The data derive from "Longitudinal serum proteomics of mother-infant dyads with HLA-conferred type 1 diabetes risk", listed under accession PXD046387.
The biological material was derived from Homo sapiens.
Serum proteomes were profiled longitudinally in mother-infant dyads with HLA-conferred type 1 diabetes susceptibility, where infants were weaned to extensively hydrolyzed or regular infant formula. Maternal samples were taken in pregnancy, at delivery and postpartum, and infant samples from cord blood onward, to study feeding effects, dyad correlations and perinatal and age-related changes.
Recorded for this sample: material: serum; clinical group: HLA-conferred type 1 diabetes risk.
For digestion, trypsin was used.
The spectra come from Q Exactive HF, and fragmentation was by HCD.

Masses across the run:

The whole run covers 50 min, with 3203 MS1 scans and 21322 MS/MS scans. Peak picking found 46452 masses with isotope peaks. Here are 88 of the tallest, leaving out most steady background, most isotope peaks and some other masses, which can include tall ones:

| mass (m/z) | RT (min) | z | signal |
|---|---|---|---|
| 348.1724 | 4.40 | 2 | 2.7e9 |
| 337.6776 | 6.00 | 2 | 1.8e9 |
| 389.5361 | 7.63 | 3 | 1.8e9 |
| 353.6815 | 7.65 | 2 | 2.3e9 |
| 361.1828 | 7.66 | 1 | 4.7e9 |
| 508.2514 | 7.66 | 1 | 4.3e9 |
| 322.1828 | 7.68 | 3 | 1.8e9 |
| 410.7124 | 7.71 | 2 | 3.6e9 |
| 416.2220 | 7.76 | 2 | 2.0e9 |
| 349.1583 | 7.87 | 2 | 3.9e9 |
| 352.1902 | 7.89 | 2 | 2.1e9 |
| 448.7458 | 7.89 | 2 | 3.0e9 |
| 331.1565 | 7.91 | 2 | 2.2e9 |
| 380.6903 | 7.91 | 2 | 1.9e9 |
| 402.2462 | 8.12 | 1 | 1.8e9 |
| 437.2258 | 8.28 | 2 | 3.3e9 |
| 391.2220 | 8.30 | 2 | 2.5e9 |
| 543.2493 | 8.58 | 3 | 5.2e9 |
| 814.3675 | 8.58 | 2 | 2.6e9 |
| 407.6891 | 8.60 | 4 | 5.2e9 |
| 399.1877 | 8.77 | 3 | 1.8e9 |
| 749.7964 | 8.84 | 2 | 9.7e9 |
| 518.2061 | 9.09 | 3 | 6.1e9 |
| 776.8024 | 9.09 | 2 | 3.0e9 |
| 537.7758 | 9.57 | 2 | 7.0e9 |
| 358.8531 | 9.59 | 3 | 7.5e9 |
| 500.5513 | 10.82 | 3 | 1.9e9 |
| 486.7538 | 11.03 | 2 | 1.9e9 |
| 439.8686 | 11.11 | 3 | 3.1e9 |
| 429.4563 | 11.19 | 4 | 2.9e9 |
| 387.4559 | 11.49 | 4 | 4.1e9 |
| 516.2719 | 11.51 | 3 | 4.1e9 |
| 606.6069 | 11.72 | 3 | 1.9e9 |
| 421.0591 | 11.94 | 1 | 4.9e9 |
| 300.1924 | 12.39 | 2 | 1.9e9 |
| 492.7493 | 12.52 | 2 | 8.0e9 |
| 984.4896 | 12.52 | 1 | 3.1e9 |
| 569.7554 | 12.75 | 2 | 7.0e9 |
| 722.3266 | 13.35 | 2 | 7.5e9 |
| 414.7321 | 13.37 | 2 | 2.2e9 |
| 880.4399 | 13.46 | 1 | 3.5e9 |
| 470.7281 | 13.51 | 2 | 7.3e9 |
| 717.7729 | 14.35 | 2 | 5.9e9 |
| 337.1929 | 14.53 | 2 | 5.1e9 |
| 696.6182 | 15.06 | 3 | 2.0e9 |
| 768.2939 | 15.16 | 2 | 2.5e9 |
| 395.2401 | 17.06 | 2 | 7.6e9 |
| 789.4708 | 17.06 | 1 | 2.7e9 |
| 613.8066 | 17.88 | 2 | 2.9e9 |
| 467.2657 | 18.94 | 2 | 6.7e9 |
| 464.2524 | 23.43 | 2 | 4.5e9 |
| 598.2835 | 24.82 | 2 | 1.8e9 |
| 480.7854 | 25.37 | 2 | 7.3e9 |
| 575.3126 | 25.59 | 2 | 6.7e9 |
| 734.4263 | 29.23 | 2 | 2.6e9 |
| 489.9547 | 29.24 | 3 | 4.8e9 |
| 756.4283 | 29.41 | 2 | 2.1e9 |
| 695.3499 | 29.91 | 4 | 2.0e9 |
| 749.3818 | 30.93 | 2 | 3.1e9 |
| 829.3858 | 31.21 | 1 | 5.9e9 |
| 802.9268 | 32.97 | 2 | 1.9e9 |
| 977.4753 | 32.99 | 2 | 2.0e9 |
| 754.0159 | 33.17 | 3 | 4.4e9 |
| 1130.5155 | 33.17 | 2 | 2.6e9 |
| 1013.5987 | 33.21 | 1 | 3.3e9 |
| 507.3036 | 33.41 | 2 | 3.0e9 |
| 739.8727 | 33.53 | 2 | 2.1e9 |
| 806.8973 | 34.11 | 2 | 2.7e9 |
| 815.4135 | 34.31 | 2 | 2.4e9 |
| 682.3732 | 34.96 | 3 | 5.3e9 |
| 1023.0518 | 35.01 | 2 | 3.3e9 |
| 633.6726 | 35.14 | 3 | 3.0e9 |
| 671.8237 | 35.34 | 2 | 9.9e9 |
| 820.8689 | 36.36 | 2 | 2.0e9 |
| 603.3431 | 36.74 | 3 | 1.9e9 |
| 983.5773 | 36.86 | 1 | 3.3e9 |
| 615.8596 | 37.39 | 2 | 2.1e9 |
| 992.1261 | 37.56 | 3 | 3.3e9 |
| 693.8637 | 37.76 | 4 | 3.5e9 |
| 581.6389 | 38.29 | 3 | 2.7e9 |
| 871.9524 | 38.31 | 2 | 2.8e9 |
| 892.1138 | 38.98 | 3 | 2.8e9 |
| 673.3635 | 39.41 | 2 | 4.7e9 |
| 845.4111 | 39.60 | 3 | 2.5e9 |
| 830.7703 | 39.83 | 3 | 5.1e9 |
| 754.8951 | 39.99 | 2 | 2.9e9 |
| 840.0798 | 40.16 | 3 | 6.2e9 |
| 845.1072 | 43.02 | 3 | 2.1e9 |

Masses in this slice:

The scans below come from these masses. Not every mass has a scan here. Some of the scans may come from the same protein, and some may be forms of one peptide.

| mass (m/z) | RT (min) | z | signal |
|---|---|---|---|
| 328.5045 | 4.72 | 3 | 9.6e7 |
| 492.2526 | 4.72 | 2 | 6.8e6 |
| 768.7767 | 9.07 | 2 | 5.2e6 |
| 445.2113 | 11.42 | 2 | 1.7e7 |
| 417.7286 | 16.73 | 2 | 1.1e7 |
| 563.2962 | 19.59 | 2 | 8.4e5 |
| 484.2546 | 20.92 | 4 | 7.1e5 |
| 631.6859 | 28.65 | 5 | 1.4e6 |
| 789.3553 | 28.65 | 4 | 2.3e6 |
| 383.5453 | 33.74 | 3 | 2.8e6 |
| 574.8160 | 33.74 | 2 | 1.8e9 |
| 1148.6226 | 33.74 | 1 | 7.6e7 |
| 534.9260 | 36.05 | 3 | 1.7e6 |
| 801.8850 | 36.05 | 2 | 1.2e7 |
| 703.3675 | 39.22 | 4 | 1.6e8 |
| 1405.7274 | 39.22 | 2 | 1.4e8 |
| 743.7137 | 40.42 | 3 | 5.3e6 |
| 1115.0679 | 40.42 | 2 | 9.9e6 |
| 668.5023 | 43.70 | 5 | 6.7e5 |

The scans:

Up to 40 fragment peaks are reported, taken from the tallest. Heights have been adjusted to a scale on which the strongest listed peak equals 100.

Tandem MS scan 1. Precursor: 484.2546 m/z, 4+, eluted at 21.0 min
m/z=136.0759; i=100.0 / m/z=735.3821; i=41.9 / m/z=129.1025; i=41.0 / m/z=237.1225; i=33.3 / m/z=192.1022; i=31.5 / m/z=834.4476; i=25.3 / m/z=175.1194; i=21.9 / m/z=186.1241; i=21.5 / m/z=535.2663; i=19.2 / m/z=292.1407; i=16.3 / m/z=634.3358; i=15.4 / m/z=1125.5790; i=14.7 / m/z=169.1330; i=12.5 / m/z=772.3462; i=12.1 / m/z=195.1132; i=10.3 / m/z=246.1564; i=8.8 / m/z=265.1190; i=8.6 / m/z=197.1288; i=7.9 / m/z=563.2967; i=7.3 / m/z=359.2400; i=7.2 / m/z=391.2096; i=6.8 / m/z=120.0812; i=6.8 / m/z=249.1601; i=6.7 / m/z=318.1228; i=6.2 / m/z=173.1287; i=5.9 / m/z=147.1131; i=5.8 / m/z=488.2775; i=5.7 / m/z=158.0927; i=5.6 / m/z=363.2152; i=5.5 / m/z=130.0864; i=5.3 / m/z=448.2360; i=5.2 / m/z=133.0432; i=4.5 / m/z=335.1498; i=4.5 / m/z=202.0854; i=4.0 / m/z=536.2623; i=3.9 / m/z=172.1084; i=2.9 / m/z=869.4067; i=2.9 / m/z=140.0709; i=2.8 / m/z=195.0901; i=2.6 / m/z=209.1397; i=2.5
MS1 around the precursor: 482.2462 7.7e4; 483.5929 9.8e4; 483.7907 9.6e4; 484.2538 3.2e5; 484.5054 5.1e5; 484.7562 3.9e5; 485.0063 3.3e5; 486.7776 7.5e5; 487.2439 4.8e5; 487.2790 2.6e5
Fragment annotation:
mz,ion
133.0432,C(cam) immonium
136.0759,Y immonium
158.0927,y1-NH3
169.1330,internal PV-CO
175.1194,y1
186.1241,internal GK
195.0901,internal GH
197.1288,internal PV
237.1225,a2
265.1190,b2
292.1407,internal PGH
318.1228,y2-NH3
335.1498,y2
391.2096,internal VPGH
448.2360,y3
535.2663,y4
563.2967,y10²⁺
634.3358,y5
735.3821,y6
834.4476,y7
1125.5790,y10
First choice: YTYGKPVPGHVTVSIC(+57.02)R [0.99]

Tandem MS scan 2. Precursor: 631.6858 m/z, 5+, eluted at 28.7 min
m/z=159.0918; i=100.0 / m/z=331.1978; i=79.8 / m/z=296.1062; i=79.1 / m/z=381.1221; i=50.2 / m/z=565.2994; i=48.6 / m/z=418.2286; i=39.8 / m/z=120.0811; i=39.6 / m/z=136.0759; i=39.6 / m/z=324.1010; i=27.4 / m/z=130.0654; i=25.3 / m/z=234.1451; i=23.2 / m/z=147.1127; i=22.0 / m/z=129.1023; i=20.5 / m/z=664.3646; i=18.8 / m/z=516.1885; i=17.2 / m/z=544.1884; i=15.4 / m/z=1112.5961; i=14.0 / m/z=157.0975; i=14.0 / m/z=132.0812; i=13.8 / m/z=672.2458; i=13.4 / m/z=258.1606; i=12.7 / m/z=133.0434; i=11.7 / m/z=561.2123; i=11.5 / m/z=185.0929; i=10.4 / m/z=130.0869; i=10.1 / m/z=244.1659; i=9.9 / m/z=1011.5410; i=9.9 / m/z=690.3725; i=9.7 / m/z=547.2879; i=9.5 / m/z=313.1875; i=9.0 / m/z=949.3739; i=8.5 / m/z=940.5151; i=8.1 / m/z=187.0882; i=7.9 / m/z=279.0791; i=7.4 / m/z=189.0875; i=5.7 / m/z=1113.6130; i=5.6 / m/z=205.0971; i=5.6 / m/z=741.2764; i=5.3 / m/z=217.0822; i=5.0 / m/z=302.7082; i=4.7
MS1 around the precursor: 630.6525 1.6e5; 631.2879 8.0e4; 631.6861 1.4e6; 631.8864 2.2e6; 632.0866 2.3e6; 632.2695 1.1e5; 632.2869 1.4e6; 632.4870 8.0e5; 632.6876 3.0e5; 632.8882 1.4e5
Fragment annotation:
mz,ion
120.0811,F immonium
129.1023,y1-H2O
130.0869,y1-NH3
133.0434,a1
136.0759,Y immonium
147.1127,y1
157.0975,y3-H2O²⁺
159.0918,W immonium
185.0929,internal SP
189.0875,internal SE-CO
217.0822,internal SE
234.1451,y2
296.1062,a2
313.1875,y3-H2O
324.1010,b2
331.1978,y3
381.1221,b3
418.2286,y4
516.1885,a4
544.1884,b4
547.2879,y5-H2O
565.2994,y5
664.3646,y6
672.2458,b5
940.5151,y8
1011.5410,y9
1112.5961,y10
First choice: C(+57.02)YGYQWVSEEHEEAHHTAYLVFSPSK [0.99]

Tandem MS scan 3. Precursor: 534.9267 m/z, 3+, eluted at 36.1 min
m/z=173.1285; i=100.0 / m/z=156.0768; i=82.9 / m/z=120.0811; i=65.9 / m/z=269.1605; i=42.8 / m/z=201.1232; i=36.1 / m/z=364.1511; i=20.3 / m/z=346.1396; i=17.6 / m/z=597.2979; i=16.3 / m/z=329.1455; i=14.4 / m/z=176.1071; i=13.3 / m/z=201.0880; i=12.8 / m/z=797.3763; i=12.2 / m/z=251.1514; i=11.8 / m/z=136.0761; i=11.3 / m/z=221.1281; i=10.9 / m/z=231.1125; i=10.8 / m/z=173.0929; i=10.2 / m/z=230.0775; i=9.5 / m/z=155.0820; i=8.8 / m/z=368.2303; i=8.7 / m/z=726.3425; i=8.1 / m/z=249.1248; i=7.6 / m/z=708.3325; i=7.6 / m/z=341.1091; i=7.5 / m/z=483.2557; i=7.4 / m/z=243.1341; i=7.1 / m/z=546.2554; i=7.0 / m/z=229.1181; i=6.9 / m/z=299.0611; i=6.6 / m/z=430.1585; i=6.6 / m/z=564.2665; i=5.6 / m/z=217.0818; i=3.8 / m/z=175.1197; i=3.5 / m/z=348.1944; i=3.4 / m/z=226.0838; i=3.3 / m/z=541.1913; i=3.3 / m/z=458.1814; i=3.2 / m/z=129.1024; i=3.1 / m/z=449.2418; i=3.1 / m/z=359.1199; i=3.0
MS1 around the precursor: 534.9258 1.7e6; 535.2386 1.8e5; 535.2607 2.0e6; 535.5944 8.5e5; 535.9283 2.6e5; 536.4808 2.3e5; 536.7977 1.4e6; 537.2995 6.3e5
Fragment annotation:
mz,ion
120.0811,F immonium
156.0768,y1
173.0929,internal EA-CO
173.1285,a2
201.0880,internal EA
201.1232,b2
217.0818,internal TD
221.1281,internal FT-CO
229.1181,internal DL
230.0775,internal ND
231.1125,internal FT-H2O
243.1341,internal LE
249.1248,internal FT
251.1514,y2-H2O
269.1605,y2
329.1455,internal NDV
341.1091,internal END-H2O
346.1396,internal FTD-H2O
348.1944,b3
359.1199,internal END
364.1511,internal FTD
368.2303,y3
430.1585,internal AEND
449.2418,b4
483.2557,y4
546.2554,b5-H2O
564.2665,b5
597.2979,y5
708.3325,y6-H2O
726.3425,y6
797.3763,y7
First choice: SLFTDLEAENDVLH [0.99]

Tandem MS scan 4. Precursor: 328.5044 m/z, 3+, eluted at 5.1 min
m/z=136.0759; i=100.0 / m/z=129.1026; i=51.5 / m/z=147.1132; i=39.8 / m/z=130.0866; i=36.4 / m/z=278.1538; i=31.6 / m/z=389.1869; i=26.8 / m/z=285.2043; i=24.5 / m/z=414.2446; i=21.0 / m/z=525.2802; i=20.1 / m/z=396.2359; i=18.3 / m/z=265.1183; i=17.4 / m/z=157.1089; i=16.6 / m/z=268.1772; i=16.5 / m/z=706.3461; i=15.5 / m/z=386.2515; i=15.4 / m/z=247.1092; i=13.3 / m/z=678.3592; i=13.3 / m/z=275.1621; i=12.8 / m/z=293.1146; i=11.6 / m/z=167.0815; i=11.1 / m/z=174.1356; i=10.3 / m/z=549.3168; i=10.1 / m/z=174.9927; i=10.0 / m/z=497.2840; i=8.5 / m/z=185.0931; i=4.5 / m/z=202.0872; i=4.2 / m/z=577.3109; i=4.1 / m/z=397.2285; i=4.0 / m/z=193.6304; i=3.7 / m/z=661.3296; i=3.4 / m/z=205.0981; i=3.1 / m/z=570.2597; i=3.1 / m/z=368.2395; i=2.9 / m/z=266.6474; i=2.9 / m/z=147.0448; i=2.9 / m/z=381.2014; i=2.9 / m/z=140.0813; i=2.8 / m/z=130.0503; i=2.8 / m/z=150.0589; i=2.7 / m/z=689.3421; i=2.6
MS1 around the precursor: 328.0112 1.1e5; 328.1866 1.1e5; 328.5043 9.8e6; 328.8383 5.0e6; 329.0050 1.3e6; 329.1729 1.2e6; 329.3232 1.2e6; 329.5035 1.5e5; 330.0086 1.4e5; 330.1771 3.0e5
Fragment annotation:
mz,ion
129.1026,y1-H2O
130.0866,y1-NH3
136.0759,Y immonium
147.1132,y1
265.1183,internal EY-CO
268.1772,b2-NH3
278.1538,y2
285.2043,b2
293.1146,internal EY
386.2515,a3
389.1869,y3-H2O
396.2359,b3-H2O
414.2446,b3
549.3168,a4
570.2597,y4
577.3109,b4
678.3592,a5
706.3461,b5
First choice: RKEYEMK [0.99]

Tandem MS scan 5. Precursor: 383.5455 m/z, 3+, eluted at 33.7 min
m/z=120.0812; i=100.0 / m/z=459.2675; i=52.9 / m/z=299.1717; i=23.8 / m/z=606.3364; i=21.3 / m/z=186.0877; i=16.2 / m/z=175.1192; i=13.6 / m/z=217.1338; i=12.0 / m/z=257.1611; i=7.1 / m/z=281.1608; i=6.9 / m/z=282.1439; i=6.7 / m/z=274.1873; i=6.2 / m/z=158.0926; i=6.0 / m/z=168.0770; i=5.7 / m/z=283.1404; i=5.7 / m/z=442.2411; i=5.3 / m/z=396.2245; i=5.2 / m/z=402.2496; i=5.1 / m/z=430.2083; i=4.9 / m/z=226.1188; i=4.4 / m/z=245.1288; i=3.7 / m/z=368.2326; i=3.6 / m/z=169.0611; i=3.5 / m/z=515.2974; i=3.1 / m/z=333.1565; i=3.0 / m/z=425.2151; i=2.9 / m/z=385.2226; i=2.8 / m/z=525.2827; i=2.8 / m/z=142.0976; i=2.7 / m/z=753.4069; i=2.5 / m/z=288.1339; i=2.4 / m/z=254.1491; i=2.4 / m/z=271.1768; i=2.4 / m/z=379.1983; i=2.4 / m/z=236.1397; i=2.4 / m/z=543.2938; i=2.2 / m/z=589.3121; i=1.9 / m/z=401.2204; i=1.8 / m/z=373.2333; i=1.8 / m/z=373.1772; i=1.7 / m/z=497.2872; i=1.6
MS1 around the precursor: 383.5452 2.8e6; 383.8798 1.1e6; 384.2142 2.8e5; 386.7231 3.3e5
Fragment annotation:
mz,ion
120.0812,F immonium
158.0926,a2
168.0770,b2-H2O
169.0611,b2-NH3
175.1192,y1
186.0877,b2
217.1338,internal PF-CO
245.1288,internal PF
257.1611,y2-NH3
271.1768,a3
274.1873,y2
281.1608,b3-H2O
282.1439,b3-NH3
299.1717,b3
333.1565,internal FGQ
368.2326,a4
379.1983,b4-NH3
385.2226,y3-NH3
396.2245,b4
402.2496,y3
442.2411,y4-NH3
459.2675,y4
515.2974,a5
525.2827,b5-H2O
543.2938,b5
589.3121,y5-NH3
606.3364,y5
753.4069,y6
First choice: QGIPFFGQVR [0.99]

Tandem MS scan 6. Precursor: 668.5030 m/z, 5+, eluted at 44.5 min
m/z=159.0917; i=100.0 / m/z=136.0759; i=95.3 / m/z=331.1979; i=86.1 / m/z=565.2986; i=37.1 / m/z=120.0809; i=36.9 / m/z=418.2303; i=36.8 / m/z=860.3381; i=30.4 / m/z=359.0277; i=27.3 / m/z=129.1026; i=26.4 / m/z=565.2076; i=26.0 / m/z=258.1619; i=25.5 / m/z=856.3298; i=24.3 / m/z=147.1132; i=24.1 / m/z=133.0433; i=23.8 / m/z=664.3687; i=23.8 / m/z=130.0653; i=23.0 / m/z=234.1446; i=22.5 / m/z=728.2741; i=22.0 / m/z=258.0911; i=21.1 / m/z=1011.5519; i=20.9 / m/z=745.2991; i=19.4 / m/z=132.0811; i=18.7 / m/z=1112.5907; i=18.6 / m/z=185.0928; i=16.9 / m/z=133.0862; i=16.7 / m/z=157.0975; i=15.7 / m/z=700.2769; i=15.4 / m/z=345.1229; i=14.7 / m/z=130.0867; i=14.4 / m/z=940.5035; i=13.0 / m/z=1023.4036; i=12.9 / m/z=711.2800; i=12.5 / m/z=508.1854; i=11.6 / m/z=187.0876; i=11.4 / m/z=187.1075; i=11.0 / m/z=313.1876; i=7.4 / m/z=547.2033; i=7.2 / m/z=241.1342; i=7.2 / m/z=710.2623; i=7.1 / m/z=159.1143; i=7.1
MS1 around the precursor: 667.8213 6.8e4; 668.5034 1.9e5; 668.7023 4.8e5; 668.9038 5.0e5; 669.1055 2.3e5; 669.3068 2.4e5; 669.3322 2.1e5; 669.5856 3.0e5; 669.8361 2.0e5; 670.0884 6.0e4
Relative to scan 2, the neutral mass is about 184.09 Da heavier. The peaks in common include that scan's y1, y2, y3, y4, y5, y6, y9 and y10. Moved by the same mass: that scan's b2 to 508.1854 (b4 here), b3 to 565.2076 (b5 here), b4 to 728.2741 (b6 here), b5 to 856.3298 (b7 here).
Fragment annotation:
mz,ion
120.0809,F immonium
129.1026,y1-H2O
130.0867,y1-NH3
133.0433,C(cam) immonium
136.0759,Y immonium
147.1132,y1
157.0975,a2
159.0917,W immonium
159.1143,internal VS-CO
185.0928,b2
187.1075,internal VS
234.1446,y2
258.0911,internal PC(+57.02)
313.1876,y3-H2O
331.1979,y3
345.1229,b3
418.2303,y4
508.1854,b4
547.2033,b5-H2O
565.2076,b5
565.2986,y5
664.3687,y6
700.2769,a6
710.2623,b6-H2O
728.2741,b6
856.3298,b7
1011.5519,y9
1112.5907,y10
First choice: SPC(+57.02)YGYQWVSEEHEEAHHTAYLVFSPSK [0.99]

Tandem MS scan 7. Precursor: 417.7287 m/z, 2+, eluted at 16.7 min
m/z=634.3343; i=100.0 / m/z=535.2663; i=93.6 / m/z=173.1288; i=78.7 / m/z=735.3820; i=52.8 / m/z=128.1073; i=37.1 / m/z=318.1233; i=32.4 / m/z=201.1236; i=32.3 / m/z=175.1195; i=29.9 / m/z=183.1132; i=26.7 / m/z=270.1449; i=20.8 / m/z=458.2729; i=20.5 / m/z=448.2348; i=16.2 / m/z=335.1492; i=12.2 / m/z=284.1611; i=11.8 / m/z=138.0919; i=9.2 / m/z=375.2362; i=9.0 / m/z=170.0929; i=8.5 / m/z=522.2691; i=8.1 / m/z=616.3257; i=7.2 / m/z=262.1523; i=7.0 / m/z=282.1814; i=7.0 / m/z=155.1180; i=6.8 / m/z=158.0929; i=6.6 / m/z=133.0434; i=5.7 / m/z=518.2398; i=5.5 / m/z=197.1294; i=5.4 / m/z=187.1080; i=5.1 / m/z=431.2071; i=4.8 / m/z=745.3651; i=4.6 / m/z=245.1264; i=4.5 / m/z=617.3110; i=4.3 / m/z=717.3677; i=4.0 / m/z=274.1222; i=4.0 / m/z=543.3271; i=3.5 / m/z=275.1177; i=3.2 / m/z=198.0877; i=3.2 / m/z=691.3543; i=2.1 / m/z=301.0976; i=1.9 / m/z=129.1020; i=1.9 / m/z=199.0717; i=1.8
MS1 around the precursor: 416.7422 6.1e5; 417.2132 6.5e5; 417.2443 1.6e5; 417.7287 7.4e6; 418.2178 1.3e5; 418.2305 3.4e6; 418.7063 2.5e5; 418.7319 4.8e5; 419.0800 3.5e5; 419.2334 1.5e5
Compared with scan 1, the neutral mass is about 1099.55 Da lighter. The peaks in common include that scan's y1, y2, y3, y4, y5 and y6.
Fragment annotation:
mz,ion
133.0434,C(cam) immonium
158.0929,y1-NH3
173.1288,a2
175.1195,y1
183.1132,b2-H2O
187.1080,internal VS
201.1236,b2
274.1222,internal IC(+57.02)
282.1814,b3-H2O
318.1233,y2-NH3
335.1492,y2
431.2071,y3-NH3
448.2348,y3
518.2398,y4-NH3
535.2663,y4
616.3257,y5-H2O
617.3110,y5-NH3
634.3343,y5
717.3677,y6-H2O
735.3820,y6
First choice: VTVSIC(+57.02)R [0.99]

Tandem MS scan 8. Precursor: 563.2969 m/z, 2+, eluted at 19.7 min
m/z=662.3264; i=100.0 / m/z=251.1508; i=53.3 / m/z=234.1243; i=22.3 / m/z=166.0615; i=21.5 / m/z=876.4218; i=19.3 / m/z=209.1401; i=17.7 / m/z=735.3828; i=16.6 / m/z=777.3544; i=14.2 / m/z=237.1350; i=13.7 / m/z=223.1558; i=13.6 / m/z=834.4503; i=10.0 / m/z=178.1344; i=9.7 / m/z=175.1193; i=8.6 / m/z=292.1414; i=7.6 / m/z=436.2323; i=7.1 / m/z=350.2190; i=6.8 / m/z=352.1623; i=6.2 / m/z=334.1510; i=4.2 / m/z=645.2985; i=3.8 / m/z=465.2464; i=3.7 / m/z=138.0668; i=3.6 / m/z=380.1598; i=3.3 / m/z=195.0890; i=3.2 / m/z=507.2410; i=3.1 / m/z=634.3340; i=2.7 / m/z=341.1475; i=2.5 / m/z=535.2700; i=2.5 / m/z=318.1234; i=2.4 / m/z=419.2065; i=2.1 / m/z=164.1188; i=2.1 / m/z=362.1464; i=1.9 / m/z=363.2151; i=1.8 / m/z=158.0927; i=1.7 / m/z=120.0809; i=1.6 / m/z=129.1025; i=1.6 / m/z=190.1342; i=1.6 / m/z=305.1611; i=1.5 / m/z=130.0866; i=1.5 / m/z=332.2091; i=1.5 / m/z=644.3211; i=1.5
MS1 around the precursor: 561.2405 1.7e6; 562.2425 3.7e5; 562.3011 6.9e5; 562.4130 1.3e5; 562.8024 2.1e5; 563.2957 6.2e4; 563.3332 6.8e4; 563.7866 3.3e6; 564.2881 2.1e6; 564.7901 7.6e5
Relative to scan 7, the neutral mass is about 291.14 Da heavier. The peaks in common include scan 7's y1, y4, y5 and y6.
Fragment annotation:
mz,ion
158.0927,y1-NH3
175.1193,y1
292.1414,b3
318.1234,y2-NH3
535.2700,y4
634.3340,y5
735.3828,y6
834.4503,y7
First choice: PGHVTVSIC(+57.02)R [0.90]

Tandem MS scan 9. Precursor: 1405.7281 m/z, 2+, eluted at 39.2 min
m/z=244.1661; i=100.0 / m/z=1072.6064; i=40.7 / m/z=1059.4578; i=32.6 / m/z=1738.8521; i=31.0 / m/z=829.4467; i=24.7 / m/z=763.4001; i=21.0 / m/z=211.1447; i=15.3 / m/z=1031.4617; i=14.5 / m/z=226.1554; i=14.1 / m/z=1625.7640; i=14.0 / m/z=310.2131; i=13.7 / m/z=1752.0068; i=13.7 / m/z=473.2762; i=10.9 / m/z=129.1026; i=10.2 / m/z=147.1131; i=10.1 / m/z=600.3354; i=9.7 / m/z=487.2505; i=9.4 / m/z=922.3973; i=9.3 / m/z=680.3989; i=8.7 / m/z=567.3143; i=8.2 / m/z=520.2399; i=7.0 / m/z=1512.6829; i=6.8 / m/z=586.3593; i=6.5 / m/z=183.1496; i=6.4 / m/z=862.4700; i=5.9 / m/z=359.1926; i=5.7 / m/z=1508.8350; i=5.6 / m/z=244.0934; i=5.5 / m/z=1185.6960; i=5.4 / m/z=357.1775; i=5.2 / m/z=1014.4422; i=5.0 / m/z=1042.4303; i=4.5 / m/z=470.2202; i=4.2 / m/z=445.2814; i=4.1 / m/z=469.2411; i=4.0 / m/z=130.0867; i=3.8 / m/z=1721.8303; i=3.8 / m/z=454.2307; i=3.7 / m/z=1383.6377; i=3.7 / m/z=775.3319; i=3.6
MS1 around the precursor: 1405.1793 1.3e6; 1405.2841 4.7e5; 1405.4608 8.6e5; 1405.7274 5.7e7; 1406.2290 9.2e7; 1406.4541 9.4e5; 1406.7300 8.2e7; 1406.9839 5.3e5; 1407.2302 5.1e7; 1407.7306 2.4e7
Fragment annotation:
mz,ion
129.1026,y1-H2O
130.0867,y1-NH3
147.1131,y1
183.1496,internal PL-CO
211.1447,internal PL
226.1554,y2-H2O
244.0934,internal EN
244.1661,y2
310.2131,internal PLV
357.1775,internal LNE
359.1926,y3
454.2307,internal PLNE
469.2411,y4-H2O
473.2762,internal PLVY
487.2505,y4
520.2399,internal YIQD
567.3143,internal PLNEL
586.3593,internal PLVYI
600.3354,y5
680.3989,internal PLNELI
763.4001,y6
775.3319,b7
862.4700,y7
922.3973,b8
1031.4617,a9
1042.4303,b9-NH3
1059.4578,b9
1072.6064,y9
1185.6960,y10
1383.6377,b12
1512.6829,b13
1625.7640,b14
1721.8303,b15-NH3
1738.8521,b15
1752.0068,y15
First choice: VVSMDENFHPLNELIPLVYIQDPK [0.99]

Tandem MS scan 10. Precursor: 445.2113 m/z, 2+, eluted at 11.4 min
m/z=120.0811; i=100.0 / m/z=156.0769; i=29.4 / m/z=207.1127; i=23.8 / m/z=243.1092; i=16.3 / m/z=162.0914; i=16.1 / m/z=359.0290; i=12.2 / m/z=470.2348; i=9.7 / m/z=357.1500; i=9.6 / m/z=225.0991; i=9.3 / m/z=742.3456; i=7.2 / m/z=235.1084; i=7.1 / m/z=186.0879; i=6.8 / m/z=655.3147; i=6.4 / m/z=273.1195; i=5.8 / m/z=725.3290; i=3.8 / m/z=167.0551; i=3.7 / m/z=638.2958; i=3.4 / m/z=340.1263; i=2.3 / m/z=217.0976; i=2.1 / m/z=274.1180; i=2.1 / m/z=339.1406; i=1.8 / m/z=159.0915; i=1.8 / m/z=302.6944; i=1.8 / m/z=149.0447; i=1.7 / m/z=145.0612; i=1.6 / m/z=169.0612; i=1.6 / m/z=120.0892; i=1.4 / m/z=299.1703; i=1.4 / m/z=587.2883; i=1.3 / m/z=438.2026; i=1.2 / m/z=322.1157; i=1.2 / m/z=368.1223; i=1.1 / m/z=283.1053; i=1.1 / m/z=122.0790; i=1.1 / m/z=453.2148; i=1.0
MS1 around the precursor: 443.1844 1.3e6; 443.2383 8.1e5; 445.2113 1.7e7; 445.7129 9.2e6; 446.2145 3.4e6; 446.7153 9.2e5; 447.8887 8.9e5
Fragment annotation:
mz,ion
120.0811,F immonium
145.0612,internal SG
156.0769,y1
186.0879,internal GQ
207.1127,a2
217.0976,b2-H2O
225.0991,y2-H2O
235.1084,b2
243.1092,y2
273.1195,internal SGQ
274.1180,b3-H2O
299.1703,internal GQL
339.1406,y3-H2O
340.1263,y3-NH3
357.1500,y3
453.2148,y4-NH3
470.2348,y4
638.2958,y6-NH3
655.3147,y6
725.3290,y7-NH3
742.3456,y7
First choice: FSGQLNSH [0.99]

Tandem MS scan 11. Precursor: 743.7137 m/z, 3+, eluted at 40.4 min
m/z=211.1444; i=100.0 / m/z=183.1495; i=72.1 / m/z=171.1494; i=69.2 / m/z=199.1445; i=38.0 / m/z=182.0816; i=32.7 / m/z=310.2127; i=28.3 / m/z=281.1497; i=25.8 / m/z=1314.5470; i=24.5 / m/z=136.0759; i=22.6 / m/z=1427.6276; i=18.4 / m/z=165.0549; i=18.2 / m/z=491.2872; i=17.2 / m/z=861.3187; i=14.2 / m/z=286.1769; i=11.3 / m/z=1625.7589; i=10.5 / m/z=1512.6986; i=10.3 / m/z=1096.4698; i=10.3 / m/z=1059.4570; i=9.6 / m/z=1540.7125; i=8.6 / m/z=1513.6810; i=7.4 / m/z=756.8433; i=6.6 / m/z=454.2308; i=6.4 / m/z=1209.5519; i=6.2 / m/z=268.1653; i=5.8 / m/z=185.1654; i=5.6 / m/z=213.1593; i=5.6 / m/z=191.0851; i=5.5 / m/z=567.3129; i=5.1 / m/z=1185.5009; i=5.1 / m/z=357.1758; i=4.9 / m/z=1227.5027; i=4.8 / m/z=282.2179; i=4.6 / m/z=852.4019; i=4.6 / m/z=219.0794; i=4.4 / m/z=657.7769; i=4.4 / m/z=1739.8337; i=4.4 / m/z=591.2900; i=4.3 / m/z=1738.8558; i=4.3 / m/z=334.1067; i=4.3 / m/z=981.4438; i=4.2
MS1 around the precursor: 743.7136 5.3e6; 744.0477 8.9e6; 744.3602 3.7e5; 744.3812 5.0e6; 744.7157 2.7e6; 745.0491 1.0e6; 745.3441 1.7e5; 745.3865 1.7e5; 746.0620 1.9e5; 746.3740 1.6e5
Against scan 9, the neutral mass is about 581.32 Da lighter. Recurring here: that scan's b9, b14 and b15. Shifted by that mass: scan 9's y6 to 182.0816 (y1 here), y7 to 281.1497 (y2 here), y9 to 491.2872 (y4 here).
Fragment annotation:
mz,ion
136.0759,Y immonium
171.1494,a2
182.0816,y1
183.1495,internal PL-CO
185.1654,internal LV-CO
191.0851,internal SM-CO
199.1445,b2
211.1444,internal PL
213.1593,internal LV
219.0794,internal SM
268.1653,b3-H2O
281.1497,y2
286.1769,b3
310.2127,internal PLV
334.1067,internal SMD
357.1758,internal LNE
454.2308,internal PLNE
491.2872,y4
567.3129,internal PLNEL
756.8433,b13²⁺
1059.4570,b9
1625.7589,b14
1738.8558,b15
First choice: VVSMDENFHPLNELIPLVY [0.90]

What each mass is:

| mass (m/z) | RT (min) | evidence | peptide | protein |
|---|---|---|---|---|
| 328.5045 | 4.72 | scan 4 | RKEYEMK | A2M (or a close relative) |
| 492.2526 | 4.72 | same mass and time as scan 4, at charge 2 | RKEYEMK | A2M (or a close relative) |
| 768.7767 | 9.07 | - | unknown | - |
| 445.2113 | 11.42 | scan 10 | FSGQLNSH | A2M |
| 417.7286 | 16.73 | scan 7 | VTVSIC(+57.02)R | A2M |
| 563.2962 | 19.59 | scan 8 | PGHVTVSIC(+57.02)R | A2M |
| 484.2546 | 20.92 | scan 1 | YTYGKPVPGHVTVSIC(+57.02)R | A2M |
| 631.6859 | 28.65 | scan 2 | C(+57.02)YGYQWVSEEHEEAHHTAYLVFSPSK | A2M |
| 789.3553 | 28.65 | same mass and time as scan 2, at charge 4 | C(+57.02)YGYQWVSEEHEEAHHTAYLVFSPSK | A2M |
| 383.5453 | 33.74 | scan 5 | QGIPFFGQVR | A2M |
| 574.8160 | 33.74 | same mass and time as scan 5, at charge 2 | QGIPFFGQVR | A2M |
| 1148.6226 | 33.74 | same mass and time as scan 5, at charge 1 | QGIPFFGQVR | A2M |
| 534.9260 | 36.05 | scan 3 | SLFTDLEAENDVLH | A2M |
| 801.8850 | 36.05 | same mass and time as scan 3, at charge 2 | SLFTDLEAENDVLH | A2M |
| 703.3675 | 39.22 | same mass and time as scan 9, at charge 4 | VVSMDENFHPLNELIPLVYIQDPK | A2M |
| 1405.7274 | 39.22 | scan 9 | VVSMDENFHPLNELIPLVYIQDPK | A2M |
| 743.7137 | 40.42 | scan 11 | VVSMDENFHPLNELIPLVY | A2M |
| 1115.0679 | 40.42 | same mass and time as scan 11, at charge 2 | VVSMDENFHPLNELIPLVY | A2M |
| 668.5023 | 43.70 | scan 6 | SPC(+57.02)YGYQWVSEEHEEAHHTAYLVFSPSK | A2M |

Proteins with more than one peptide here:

- Scans 1, 2, 3, 4, 5, 6, 7, 8, 9, 10 and 11: 11 peptides of Alpha-2-macroglobulin (A2M, P01023). These scans cover residues 72-85, 148-171, 254-270, 290-297, 313-319, 361-370 and 429-456 of its 1474 residues. 1 of the peptides could also come from a close relative.